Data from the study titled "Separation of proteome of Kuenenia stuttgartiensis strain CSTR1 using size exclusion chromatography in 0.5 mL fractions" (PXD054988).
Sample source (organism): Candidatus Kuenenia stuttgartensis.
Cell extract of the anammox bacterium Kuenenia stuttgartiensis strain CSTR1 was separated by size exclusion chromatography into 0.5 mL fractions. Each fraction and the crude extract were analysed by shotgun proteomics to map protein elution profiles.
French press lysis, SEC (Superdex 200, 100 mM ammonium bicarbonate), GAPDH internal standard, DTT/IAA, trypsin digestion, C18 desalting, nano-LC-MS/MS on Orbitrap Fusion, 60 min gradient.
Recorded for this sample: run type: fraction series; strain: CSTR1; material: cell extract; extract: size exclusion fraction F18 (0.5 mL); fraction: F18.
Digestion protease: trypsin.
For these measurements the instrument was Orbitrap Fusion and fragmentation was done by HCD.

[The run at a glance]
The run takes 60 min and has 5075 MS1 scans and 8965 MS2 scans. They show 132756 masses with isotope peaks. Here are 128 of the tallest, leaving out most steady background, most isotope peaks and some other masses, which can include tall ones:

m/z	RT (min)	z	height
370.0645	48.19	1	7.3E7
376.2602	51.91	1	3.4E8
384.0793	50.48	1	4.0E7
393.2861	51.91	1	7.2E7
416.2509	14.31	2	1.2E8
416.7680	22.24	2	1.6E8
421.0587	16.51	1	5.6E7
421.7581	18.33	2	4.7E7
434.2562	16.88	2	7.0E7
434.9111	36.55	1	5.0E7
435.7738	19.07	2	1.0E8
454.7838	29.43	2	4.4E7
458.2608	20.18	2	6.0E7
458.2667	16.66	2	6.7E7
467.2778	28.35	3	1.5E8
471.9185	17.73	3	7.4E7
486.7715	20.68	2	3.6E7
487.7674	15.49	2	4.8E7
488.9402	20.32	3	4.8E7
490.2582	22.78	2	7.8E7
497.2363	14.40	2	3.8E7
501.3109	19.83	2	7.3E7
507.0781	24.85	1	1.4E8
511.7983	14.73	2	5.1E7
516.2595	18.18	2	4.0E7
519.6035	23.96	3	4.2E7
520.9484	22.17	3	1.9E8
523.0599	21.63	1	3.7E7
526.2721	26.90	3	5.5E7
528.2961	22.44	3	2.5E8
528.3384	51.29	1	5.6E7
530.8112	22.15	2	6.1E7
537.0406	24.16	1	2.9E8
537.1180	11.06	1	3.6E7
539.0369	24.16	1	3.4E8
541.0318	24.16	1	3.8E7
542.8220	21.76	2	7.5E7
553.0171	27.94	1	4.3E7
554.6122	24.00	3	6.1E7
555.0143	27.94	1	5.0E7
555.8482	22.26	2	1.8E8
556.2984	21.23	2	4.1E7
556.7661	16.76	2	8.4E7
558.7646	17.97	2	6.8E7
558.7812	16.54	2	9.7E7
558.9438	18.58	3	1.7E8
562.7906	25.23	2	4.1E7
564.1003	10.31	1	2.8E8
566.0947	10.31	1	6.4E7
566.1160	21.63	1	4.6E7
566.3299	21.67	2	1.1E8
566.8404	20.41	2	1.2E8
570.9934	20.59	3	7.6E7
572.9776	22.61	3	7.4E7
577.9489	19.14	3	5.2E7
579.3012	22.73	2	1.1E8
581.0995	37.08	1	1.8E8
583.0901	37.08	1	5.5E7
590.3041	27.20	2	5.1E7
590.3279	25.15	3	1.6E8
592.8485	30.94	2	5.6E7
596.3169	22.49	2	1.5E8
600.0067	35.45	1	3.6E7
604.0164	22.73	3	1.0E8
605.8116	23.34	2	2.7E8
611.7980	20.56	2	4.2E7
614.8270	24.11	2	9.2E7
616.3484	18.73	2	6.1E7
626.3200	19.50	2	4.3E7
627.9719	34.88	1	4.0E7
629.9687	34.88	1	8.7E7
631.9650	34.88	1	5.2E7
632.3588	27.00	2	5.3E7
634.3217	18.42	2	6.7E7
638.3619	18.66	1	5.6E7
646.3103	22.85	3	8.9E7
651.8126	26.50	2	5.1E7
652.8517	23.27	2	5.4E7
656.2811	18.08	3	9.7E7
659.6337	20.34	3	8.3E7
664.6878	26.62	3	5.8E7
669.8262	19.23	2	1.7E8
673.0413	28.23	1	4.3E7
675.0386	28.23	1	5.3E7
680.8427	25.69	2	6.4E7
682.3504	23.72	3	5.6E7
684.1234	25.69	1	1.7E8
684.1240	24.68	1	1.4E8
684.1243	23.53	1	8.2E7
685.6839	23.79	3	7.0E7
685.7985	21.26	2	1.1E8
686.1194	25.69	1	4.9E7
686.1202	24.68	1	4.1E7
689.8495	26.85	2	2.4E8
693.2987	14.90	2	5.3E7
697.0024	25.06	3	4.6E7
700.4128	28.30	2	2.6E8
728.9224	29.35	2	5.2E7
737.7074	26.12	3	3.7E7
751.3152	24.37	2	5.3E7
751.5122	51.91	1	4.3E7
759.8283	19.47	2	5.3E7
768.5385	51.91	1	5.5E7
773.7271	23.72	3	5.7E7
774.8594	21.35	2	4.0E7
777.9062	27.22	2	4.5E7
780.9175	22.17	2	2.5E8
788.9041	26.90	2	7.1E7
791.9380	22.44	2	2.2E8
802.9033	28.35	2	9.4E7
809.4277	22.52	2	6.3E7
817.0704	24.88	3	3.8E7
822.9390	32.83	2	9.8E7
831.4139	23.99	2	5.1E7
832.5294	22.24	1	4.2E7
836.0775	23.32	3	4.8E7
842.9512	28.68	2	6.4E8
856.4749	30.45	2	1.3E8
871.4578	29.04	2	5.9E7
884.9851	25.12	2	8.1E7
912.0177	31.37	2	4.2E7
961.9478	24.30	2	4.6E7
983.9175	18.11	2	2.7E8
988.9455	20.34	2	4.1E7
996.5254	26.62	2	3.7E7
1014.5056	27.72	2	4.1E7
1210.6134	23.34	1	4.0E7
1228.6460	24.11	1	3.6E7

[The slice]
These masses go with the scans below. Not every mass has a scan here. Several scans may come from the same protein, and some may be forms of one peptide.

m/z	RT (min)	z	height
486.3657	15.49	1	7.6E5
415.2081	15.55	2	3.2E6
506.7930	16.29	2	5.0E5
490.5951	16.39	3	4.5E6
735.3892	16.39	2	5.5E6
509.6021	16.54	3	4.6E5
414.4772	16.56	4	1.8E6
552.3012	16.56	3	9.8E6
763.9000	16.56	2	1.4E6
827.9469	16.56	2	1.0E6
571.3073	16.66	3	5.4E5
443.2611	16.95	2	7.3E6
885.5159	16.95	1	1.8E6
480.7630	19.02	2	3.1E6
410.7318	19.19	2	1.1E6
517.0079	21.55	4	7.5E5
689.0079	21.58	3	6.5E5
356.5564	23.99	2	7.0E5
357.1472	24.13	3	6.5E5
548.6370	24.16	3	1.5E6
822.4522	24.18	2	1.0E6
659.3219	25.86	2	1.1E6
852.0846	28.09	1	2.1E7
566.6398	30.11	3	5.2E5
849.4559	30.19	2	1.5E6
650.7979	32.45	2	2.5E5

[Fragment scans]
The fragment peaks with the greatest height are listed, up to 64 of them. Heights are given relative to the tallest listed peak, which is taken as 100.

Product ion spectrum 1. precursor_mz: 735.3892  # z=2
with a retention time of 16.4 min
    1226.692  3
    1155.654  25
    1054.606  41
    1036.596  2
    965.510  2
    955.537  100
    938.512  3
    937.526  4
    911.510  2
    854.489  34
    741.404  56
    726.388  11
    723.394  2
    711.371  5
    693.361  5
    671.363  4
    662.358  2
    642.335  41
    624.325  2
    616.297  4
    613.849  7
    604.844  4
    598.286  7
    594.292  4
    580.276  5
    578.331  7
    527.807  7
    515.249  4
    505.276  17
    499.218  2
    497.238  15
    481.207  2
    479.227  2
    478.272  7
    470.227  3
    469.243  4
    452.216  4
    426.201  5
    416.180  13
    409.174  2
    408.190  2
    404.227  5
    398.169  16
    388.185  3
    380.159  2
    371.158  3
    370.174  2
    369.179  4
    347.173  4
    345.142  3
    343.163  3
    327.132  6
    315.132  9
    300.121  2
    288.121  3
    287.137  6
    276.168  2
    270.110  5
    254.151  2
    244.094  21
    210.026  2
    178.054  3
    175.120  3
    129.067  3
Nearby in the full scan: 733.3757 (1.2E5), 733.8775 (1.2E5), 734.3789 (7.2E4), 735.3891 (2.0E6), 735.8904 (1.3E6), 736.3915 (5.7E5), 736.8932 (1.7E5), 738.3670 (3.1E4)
Sequences that fit:
1. GADATVTIVHTQTR (confident, 99%)
Fragment annotation:
955.537	y8+
741.404	y6+
642.335	y5+
1054.606	y9+
854.489	y7+
1155.654	y10+
244.094	b3+
505.276	y4+
398.169	b5-H2O+
497.238	b6-H2O+
416.180	b5+
726.388	parent-H2O++
315.132	b4+
478.272	y8++
578.331	y10++
527.807	y9++
598.286	b7-H2O+
613.849	y11++
287.137	a4+
711.371	b8-H2O+
270.110	internal-DAT-H2O
404.227	y3+
937.526	y8-H2O+
671.363	y12++
515.249	b6+
604.844	y11-H2O++
616.297	b7+
129.067	b2+
1226.692	y11+
288.121	internal-DAT
938.512	y8-NH3+
388.185	a5+
175.120	y1+
276.168	y2+
624.325	y5-H2O+
965.510	b10+
1036.596	y9-H2O+
723.394	y6-H2O+
662.358	y12-H2O++

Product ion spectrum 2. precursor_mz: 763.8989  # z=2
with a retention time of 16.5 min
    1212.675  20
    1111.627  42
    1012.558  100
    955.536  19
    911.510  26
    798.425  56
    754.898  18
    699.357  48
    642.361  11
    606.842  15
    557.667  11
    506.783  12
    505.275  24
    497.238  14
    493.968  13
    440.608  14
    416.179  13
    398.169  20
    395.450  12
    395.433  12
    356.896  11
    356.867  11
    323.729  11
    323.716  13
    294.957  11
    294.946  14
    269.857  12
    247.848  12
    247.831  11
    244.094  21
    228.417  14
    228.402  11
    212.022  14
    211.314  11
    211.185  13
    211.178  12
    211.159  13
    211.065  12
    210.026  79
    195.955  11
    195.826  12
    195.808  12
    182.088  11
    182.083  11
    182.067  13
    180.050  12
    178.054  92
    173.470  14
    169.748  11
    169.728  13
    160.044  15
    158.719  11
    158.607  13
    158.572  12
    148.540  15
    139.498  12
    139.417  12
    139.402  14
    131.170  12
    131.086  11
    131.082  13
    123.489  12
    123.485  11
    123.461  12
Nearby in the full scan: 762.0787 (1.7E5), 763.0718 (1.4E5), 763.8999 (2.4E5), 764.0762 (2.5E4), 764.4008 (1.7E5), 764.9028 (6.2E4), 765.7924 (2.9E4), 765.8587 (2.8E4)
Against scan 1, the neutral mass is about 57.02 Da heavier. The peaks in common include scan 1's b3+, b5+ and y4+. Shifted by that mass, divided by the ion's charge: that scan's y5+ to 699.357, y6+ to 798.425, y7+ to 911.510, y8+ to 1012.558, y8++ to 506.783.
Sequences that fit:
1. GADATVTIVH(+57.02)TQTR (fairly confident, 90%)
Fragment annotation:
1012.558	y8+
798.425	y6+
699.357	y5+
1111.627	y9+
911.510	y7+
505.275	y4+
244.094	b3+
398.169	b5-H2O+
1212.675	y10+
754.898	parent-H2O++
606.842	y10++
497.238	b6-H2O+
416.179	b5+
506.783	y8++
642.361	y11++

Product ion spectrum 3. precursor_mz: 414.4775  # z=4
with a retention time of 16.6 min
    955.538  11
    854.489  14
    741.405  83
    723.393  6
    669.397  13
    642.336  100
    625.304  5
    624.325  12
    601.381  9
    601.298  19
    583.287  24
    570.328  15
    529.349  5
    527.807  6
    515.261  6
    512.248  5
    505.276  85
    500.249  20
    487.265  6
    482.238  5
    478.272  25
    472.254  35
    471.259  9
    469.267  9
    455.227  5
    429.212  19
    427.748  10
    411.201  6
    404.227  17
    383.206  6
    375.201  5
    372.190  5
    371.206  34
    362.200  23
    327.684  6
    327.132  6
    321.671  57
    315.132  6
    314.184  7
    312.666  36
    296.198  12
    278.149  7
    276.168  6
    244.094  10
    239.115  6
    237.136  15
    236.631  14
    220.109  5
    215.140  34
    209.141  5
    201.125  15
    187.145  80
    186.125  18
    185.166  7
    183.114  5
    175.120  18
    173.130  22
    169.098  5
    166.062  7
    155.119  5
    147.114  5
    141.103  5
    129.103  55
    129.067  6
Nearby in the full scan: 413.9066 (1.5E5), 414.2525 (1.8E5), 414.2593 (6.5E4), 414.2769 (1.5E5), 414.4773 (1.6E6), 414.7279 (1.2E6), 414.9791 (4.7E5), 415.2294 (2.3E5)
Compared with scan 1, the neutral mass is about 185.12 Da heavier. The peaks in common include that scan's y3+, y4+, y5+, y6+, y7+, y8+, y8++ and y9++. Moved by the same mass: scan 1's b2+ to 314.184 (b4+ here), b3+ to 429.212 (b5+ here), b4+ to 500.249 (b6+ here), b5+ to 601.298 (b7+ here).
Sequences that fit:
1. GKGADATVTIVHTQTR (confident, 99%)
Fragment annotation:
642.336	y5+
505.276	y4+
741.405	y6+
187.145	internal-TI-CO
321.671	y5++
312.666	y5-H2O++
472.254	a6+
215.140	internal-TI
371.206	y6++
478.272	y8++
583.287	b7-H2O+
362.200	y6-H2O++
173.130	internal-TV-CO
500.249	b6+
601.298	b7+
429.212	b5+
186.125	b2+
175.120	y1+
404.227	y3+
201.125	internal-TV
237.136	internal-VH
854.489	y7+
624.325	y5-H2O+
955.538	y8+
427.748	y7++
244.094	internal-GAD
469.267	y8-H2O++
314.184	b4+
315.132	internal-GADA
129.067	internal-GA
411.201	b5-H2O+
723.393	y6-H2O+
276.168	y2+
487.265	y4-H2O+
239.115	internal-HT
527.807	y9++
372.190	internal-KGAD
209.141	internal-VH-CO
183.114	internal-TV-H2O
482.238	b6-H2O+
625.304	y5-NH3+
169.098	b2-NH3+

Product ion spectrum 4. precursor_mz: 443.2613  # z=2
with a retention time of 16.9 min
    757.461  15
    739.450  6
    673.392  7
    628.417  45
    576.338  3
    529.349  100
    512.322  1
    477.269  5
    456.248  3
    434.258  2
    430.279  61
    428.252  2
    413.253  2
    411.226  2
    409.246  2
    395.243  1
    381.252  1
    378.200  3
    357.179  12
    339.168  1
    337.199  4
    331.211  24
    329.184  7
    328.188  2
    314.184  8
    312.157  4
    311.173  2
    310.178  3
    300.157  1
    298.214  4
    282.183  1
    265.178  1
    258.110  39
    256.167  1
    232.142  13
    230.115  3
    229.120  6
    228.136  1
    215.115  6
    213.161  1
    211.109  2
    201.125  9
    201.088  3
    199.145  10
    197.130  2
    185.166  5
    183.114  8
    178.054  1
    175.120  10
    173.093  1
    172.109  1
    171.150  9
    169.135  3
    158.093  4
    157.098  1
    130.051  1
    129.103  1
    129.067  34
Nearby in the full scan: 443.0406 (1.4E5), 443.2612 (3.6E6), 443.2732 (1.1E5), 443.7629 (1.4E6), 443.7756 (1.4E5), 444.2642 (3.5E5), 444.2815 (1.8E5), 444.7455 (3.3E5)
Sequences that fit:
1. GAEVVVVGR (confident, 99%)
Fragment annotation:
529.349	y5+
430.279	y4+
628.417	y6+
258.110	b3+
129.067	b2+
331.211	y3+
757.461	y7+
232.142	y2+
357.179	b4+
199.145	internal-VV
175.120	y1+
201.125	internal-EV-CO
171.150	internal-VV-CO
314.184	y3-NH3+
329.184	a4+
215.115	y2-NH3+
229.120	internal-EV
739.450	y7-H2O+
298.214	internal-VVV
158.093	y1-NH3+
230.115	a3+
310.178	internal-EVV-H2O
456.248	b5+
201.088	internal-AE
413.253	y4-NH3+
428.252	a5+
211.109	internal-EV-H2O
434.258	parent-H2O++
328.188	internal-EVV
129.103	internal-VG-CO
512.322	y5-NH3+
300.157	internal-AEV
339.168	b4-H2O+
256.167	internal-VVG
173.093	internal-AE-CO
157.098	internal-VG
265.178	y5++

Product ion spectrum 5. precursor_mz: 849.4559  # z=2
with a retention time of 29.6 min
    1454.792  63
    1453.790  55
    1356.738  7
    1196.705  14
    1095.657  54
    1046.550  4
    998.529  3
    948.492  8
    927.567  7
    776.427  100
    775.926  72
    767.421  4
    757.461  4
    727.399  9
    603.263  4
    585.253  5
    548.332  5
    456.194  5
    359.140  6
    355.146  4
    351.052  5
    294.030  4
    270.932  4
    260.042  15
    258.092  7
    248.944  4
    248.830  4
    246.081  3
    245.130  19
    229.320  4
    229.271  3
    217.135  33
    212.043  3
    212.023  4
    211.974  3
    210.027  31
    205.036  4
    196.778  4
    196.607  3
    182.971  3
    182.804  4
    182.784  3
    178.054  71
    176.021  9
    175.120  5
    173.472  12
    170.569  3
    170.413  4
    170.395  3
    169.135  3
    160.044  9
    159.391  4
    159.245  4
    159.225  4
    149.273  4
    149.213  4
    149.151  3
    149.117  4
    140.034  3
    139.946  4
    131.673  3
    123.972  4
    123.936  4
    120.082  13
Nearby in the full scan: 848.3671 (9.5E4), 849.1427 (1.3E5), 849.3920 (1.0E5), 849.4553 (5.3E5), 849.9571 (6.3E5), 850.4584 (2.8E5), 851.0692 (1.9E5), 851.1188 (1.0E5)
Sequences that fit:
1. FPPC(+57.02)TPAGIQELIVR (confident, 99%)
Fragment annotation:
776.427	y14++ isotope
775.926	y14++
1454.792	y13+ isotope
1453.790	y13+
1095.657	y10+
217.135	a2+
245.130	b2+
1196.705	y11+
120.082	imm F
727.399	y13++
927.567	y8+
1356.738	y12+
359.140	internal-PC(+57.02)T
585.253	b5-H2O+
456.194	internal-PPC(+57.02)T
548.332	y10++
175.120	y1+
603.263	b5+
355.146	internal-PPC(+57.02)
757.461	y6+

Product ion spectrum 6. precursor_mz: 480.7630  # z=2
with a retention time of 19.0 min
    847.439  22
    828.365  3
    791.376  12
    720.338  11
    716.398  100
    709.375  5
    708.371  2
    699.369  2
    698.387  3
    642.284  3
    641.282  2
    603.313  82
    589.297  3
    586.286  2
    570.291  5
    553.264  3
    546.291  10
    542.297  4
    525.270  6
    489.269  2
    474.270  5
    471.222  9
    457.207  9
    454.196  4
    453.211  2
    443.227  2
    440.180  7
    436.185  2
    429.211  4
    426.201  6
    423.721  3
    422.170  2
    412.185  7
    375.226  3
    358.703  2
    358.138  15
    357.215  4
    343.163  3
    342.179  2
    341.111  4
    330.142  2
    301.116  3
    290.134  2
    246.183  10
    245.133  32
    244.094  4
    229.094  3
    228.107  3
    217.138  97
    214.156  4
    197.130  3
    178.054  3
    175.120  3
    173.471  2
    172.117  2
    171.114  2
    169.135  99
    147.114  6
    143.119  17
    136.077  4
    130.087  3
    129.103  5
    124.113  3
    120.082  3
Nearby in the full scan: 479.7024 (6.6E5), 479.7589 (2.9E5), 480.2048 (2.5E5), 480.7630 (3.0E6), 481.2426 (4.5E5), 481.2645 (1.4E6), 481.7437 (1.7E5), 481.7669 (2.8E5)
Sequences that fit:
1. LMIGGNEVK (confident, 99%)
Fragment annotation:
716.398	y7+
217.138	a2+
603.313	y6+
245.133	b2+
847.439	y8+
143.119	internal-IG-CO
358.138	internal-GGNE
246.183	y2+
546.291	y5+
147.114	y1+
129.103	y1-H2O+
244.094	internal-NE
357.215	y3-H2O+
301.116	internal-GNE
229.094	internal-GGN
698.387	y7-H2O+
130.087	y1-NH3+
375.226	y3+
343.163	internal-NEV
699.369	y7-NH3+
342.179	internal-IGGN
358.703	y7++
489.269	y4+
586.286	y6-NH3+
171.114	internal-IG

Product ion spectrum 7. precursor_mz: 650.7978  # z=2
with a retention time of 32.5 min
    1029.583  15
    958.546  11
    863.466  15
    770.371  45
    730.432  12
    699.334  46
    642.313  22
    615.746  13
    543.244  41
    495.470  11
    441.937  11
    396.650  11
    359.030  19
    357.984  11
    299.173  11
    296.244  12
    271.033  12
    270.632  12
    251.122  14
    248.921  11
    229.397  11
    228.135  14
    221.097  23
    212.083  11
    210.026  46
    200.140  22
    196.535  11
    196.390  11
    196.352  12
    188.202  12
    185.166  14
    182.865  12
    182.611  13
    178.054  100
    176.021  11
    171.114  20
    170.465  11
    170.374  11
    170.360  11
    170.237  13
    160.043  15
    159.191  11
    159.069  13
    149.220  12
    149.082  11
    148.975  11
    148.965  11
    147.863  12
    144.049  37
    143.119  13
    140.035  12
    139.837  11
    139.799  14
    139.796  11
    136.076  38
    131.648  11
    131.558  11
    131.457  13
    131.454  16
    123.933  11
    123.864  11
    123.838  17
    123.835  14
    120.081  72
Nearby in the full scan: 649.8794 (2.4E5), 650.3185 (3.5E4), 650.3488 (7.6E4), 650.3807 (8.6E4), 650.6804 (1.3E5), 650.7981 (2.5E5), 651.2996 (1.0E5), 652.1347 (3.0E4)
Sequences that fit: unidentified

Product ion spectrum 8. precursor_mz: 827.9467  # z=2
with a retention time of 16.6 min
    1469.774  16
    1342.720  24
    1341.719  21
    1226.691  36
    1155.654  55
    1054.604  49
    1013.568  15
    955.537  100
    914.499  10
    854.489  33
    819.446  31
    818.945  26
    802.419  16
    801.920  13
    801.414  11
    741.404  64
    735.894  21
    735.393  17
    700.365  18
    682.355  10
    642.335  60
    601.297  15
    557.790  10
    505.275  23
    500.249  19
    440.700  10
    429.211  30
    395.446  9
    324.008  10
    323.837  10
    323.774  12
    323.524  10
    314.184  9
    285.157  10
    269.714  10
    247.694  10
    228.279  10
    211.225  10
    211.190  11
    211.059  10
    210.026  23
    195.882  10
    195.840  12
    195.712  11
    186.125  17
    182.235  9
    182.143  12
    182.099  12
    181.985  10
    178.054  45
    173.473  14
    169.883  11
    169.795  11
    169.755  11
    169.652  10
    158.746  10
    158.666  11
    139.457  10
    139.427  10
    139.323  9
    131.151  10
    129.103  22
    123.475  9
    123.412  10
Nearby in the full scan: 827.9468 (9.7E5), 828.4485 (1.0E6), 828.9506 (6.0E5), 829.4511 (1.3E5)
Same neutral mass as scan 3, at another charge and at about the same time. Shared peaks include that scan's b5+, b6+, b7+, y4+, y5+, y6+, y7+ and y8+.
Sequences that fit:
1. GKGADATVTIVHTQTR (confident, 99%)
Fragment annotation:
955.537	y8+
741.404	y6+
642.335	y5+
1155.654	y10+
1054.604	y9+
1226.691	y11+
854.489	y7+
819.446	parent-H2O++ isotope
429.211	b5+
818.945	parent-H2O++
1342.720	y12+ isotope
505.275	y4+
1341.719	y12+
735.894	y14++ isotope
500.249	b6+
700.365	b8+
186.125	b2+
735.393	y14++
1469.774	y14+
1013.568	b11+
601.297	b7+
801.414	b9+
914.499	b10+
682.355	b8-H2O+
314.184	b4+

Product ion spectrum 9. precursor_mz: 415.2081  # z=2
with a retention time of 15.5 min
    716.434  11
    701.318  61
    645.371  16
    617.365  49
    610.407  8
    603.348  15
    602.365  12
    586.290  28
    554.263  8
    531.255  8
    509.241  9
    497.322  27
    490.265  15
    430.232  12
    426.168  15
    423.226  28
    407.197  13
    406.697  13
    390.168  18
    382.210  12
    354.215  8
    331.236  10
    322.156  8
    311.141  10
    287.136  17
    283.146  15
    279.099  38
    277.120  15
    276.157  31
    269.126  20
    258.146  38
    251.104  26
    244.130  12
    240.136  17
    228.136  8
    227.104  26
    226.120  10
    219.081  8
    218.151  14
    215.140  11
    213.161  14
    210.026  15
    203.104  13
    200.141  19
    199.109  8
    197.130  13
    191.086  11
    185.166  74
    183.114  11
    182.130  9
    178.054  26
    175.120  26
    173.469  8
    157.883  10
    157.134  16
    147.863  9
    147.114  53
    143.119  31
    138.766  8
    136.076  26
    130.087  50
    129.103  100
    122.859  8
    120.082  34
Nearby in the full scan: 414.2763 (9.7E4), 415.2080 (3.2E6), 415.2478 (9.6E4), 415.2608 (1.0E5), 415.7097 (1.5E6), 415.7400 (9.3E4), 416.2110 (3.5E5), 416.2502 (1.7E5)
Sequences that fit: no peptide assigned

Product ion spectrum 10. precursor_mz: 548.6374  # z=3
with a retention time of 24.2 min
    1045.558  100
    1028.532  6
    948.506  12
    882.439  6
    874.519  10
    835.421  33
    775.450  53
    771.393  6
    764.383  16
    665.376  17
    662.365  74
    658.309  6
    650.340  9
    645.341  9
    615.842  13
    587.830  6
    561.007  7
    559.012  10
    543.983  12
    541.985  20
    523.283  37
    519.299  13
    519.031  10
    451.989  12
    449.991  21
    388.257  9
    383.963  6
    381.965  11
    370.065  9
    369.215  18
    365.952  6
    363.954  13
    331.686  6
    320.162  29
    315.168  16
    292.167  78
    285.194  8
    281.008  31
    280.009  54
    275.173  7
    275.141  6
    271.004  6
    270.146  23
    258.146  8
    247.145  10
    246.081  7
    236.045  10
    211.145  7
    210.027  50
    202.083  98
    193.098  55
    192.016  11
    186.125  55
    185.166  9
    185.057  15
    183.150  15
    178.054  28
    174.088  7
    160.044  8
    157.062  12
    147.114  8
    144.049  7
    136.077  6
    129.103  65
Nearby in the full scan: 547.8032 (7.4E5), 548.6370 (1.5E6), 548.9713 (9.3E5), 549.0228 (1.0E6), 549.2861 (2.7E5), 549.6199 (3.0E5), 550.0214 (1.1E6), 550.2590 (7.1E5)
Sequences that fit:
1. SNIVGKPIANMMLQK (confident, 99%)
Fragment annotation:
1045.558	y9+
202.083	b2+
129.103	y1-H2O+
523.283	y9++
835.421	y7+
665.376	y12++
315.168	b3+
764.383	y6+
185.057	b2-NH3+
615.842	y11++
519.299	y4+
948.506	y8+
388.257	y3+
650.340	y5+
147.114	y1+
258.146	y2-NH3+
285.194	internal-VGK
275.173	y2+
174.088	a2+
658.309	internal-PIANMM
1028.532	y9-NH3+

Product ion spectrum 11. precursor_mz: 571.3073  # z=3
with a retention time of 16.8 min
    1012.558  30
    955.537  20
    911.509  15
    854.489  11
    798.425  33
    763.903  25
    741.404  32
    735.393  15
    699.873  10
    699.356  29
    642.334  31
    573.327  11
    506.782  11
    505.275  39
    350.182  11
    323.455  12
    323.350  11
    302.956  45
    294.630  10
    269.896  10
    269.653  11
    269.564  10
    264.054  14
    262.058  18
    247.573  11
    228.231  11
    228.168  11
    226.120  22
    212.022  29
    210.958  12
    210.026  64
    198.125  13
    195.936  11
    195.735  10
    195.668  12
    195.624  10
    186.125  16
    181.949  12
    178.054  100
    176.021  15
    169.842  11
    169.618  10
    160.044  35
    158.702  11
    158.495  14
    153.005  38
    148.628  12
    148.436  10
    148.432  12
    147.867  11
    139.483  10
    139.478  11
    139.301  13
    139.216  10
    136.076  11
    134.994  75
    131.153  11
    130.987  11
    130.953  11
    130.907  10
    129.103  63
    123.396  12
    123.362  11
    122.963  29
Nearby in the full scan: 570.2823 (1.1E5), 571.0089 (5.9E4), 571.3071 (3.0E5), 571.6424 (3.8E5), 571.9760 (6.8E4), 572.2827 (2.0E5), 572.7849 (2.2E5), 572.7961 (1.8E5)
Against scan 3, the neutral mass is about 57.02 Da heavier. Shared peaks include that scan's b2+ and y4+. Shifted by that mass, divided by the ion's charge: that scan's y5+ to 699.356, y5++ to 350.182, y6+ to 798.425, y7+ to 911.509, y8+ to 1012.558.
Sequences that fit:
1. GKGADATVTIVH(+57.02)TQTR (fairly confident, 90%)
Fragment annotation:
505.275	y4+
798.425	y6+
1012.558	y8+
699.356	y5+
763.903	y14++
226.120	b3-NH3+
186.125	b2+
911.509	y7+
735.393	y13++
350.182	y5++
506.782	y8++
699.873	y12++

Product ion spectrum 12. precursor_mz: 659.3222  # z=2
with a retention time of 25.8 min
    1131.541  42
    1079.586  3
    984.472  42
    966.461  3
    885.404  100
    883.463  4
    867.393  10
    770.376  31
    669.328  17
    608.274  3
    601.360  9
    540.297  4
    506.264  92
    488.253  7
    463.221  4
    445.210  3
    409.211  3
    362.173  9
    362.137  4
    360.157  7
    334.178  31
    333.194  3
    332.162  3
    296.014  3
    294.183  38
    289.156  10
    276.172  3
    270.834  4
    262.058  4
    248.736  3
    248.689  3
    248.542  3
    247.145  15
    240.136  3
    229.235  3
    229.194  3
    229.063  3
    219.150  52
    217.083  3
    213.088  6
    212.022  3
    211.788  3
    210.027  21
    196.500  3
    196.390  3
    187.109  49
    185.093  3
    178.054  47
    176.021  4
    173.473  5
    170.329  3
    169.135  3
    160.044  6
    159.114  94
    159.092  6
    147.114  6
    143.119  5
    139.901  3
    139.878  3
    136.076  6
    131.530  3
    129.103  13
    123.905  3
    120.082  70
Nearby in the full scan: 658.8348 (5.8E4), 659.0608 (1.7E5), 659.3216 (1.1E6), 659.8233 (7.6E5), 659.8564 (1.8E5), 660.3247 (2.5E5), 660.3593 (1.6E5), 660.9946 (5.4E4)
Sequences that fit:
1. SVFVDTYPDFK (confident, 99%)
Fragment annotation:
885.404	y7+
159.114	a2+
506.264	y4+
120.082	imm F
219.150	internal-VF-CO
187.109	b2+
984.472	y8+
1131.541	y9+
294.183	y2+
770.376	y6+
334.178	b3+
669.328	y5+
247.145	internal-VF
129.103	y1-H2O+
867.393	y7-H2O+
362.173	internal-FVD
488.253	y4-H2O+
360.157	internal-PDF
147.114	y1+
213.088	internal-PD
136.076	imm Y
463.221	internal-FVDT
217.083	internal-DT
966.461	y8-H2O+
276.172	y2-H2O+
185.093	internal-PD-CO
409.211	y3+

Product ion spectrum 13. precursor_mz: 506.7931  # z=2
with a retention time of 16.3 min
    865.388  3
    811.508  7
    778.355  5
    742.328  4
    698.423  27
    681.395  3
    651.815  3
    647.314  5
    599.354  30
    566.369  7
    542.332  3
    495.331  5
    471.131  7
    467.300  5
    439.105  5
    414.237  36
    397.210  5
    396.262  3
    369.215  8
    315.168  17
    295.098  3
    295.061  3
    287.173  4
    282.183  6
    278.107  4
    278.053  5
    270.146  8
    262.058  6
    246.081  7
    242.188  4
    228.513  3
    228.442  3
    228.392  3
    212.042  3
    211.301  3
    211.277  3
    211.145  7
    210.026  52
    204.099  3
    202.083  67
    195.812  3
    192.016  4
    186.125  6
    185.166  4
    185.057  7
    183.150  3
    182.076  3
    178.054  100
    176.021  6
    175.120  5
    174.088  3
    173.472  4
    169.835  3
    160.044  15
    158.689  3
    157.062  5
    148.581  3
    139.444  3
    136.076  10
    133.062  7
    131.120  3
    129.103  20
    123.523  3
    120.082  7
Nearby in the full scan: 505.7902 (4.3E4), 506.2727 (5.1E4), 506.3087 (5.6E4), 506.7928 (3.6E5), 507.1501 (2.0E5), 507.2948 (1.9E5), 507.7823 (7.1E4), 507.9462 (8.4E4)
Against scan 10, the neutral mass is about 631.32 Da lighter. Recurring here: scan 10's b2+ and b3+. Shifted by that mass: that scan's y6+ to 133.062 (y1+ here), y7+ to 204.099 (y2+ here).
Sequences that fit:
1. SNIVGKPIAN (confident, 99%)
Fragment annotation:
202.083	b2+
414.237	b4+
599.354	b6+
698.423	y7+
315.168	b3+
133.062	y1+
811.508	y8+
185.057	b2-NH3+
282.183	internal-PIA
397.210	b4-NH3+
287.173	a3+
396.262	internal-GKPI
204.099	y2+
542.332	y5+
681.395	y7-NH3+
174.088	a2+

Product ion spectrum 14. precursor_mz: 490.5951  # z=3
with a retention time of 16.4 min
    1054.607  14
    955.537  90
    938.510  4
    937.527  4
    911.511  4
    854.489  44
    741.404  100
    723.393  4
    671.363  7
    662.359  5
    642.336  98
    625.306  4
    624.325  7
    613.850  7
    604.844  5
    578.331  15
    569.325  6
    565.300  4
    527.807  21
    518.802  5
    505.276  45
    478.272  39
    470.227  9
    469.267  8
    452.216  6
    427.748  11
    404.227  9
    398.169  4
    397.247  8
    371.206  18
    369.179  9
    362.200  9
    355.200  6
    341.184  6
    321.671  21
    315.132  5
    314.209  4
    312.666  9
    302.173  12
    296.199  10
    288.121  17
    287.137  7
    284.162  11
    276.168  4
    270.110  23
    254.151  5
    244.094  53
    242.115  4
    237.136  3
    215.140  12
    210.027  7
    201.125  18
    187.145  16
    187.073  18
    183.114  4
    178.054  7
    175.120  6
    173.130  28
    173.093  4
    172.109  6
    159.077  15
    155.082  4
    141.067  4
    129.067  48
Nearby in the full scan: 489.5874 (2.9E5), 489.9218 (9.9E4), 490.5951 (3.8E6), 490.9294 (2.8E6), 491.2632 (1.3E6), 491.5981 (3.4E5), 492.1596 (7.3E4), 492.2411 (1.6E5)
The same neutral mass as scan 1, in a different charge state and at about the same time. Shared peaks include that scan's y7+, y8+, y8++, y9+, y9++, y10++, y11++ and y12++.
Sequences that fit:
1. GADATVTIVHTQTR (confident, 99%)
Fragment annotation:
741.404	y6+
642.336	y5+
955.537	y8+
244.094	b3+
129.067	b2+
505.276	y4+
854.489	y7+
478.272	y8++
173.130	internal-TV-CO
270.110	internal-DAT-H2O
321.671	y5++
527.807	y9++
201.125	internal-TV
187.073	internal-AD
371.206	y6++
288.121	internal-DAT
187.145	internal-TI-CO
578.331	y10++
159.077	internal-AD-CO
1054.607	y9+
215.140	internal-TI
302.173	internal-TVT
284.162	internal-TVT-H2O
427.748	y7++
296.199	internal-VTI-H2O
404.227	y3+
362.200	y6-H2O++
312.666	y5-H2O++
469.267	y8-H2O++
624.325	y5-H2O+
613.850	y11++
671.363	y12++
287.137	a4+
569.325	y10-H2O++
175.120	y1+
518.802	y9-H2O++
662.359	y12-H2O++
604.844	y11-H2O++
315.132	b4+
173.093	internal-AT
183.114	internal-TV-H2O
723.393	y6-H2O+
314.209	internal-VTI
625.306	y5-NH3+
937.527	y8-H2O+
276.168	y2+
938.510	y8-NH3+
398.169	b5-H2O+
155.082	internal-AT-H2O
237.136	internal-VH

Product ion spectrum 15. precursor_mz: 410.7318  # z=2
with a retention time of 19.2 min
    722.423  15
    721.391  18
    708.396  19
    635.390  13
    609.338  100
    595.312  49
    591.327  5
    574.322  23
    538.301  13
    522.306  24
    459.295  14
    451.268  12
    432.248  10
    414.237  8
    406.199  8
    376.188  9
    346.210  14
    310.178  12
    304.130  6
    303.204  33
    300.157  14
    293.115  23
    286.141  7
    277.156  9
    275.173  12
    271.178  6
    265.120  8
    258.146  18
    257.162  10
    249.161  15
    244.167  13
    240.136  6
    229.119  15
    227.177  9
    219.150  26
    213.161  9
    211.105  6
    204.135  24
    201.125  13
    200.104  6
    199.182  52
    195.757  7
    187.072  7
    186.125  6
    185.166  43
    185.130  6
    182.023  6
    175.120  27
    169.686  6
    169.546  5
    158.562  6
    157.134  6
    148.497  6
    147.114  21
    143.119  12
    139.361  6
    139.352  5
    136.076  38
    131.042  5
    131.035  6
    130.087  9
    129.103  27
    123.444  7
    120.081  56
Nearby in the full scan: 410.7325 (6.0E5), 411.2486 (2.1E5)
Sequences that fit:
1. VFDLAQK (confident, 99%)
Fragment annotation:
120.081	imm F
129.103	y1-H2O+
219.150	a2+
574.322	y5+
147.114	y1+
258.146	y2-NH3+
721.391	y6+
346.210	y3+
300.157	internal-DLA
459.295	y4+
275.173	y2+
257.162	y2-H2O+
376.188	internal-FDL
130.087	y1-NH3+

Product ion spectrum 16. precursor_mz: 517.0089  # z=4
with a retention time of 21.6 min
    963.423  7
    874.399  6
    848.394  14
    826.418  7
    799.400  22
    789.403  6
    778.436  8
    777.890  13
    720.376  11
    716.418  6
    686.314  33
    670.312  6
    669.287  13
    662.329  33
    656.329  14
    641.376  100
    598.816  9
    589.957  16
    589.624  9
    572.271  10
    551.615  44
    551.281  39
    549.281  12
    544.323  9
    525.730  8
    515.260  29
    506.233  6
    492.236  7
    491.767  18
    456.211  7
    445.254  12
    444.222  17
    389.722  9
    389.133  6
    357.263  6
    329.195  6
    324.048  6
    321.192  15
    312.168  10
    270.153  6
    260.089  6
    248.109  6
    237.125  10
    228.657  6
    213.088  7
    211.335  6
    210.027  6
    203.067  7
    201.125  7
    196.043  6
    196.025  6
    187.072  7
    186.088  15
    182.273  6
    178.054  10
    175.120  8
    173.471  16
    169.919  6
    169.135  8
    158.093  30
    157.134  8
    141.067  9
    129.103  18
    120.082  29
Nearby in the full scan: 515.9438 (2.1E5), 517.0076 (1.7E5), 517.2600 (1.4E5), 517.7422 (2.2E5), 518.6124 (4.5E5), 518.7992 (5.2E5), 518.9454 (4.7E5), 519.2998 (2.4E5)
Sequences that fit:
1. NAIDPDKDVDGFHPVNVGR (confident, 99%)
Fragment annotation:
641.376	y6+
551.615	y15+++ isotope
551.281	y15+++
158.093	a2+
120.082	imm F
491.767	y9++
589.957	y16+++ isotope
186.088	b2+
321.192	y6++
656.329	y12++
777.890	y14++
445.254	y4+
549.281	y10++
720.376	y13++
389.722	y7++
589.624	y16+++
598.816	y11++
544.323	y5+
175.120	y1+
778.436	y7+
826.418	y15++
456.211	internal-DPDK
213.088	internal-DP
670.312	internal-PDKDVD

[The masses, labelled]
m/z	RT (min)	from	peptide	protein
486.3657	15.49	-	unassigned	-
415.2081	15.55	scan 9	unassigned	-
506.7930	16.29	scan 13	SNIVGKPIAN	folD
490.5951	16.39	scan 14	GADATVTIVHTQTR	folD
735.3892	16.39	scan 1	GADATVTIVHTQTR	folD
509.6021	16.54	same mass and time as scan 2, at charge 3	GADATVTIVH(+57.02)TQTR	folD
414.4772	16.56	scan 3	GKGADATVTIVHTQTR	folD
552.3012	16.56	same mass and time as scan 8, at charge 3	GKGADATVTIVHTQTR	folD
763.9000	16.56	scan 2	GADATVTIVH(+57.02)TQTR	folD
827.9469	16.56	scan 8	GKGADATVTIVHTQTR	folD
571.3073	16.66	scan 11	GKGADATVTIVH(+57.02)TQTR	folD
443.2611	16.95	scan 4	GAEVVVVGR	folD
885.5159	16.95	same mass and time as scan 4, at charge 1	GAEVVVVGR	folD
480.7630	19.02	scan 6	LMIGGNEVK	folD
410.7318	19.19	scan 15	VFDLAQK	aspC
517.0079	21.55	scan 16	NAIDPDKDVDGFHPVNVGR	folD
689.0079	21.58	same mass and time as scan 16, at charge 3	NAIDPDKDVDGFHPVNVGR	folD
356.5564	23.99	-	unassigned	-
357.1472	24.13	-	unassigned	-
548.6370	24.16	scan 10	SNIVGKPIANMMLQK	folD
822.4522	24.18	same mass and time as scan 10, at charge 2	SNIVGKPIANMMLQK	folD
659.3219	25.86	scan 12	SVFVDTYPDFK	aspC
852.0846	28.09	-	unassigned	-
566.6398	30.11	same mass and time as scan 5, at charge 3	FPPC(+57.02)TPAGIQELIVR	folD
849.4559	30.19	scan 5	FPPC(+57.02)TPAGIQELIVR	folD
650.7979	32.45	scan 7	unassigned	-

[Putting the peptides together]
- Scans 1, 2, 3, 4, 5, 6, 8, 10, 11, 13, 14 and 16: 8 peptides of Bifunctional protein FolD (folD, Q1Q648, Kuenenia stuttgartiensis). These scans cover residues 112-154 and 161-200 of its 303 residues.
- Scans 12 and 15: 2 peptides of Aminotransferase (aspC, Q1PX69, Kuenenia stuttgartiensis). These scans cover residues 17-23 and 131-141 of its 363 residues.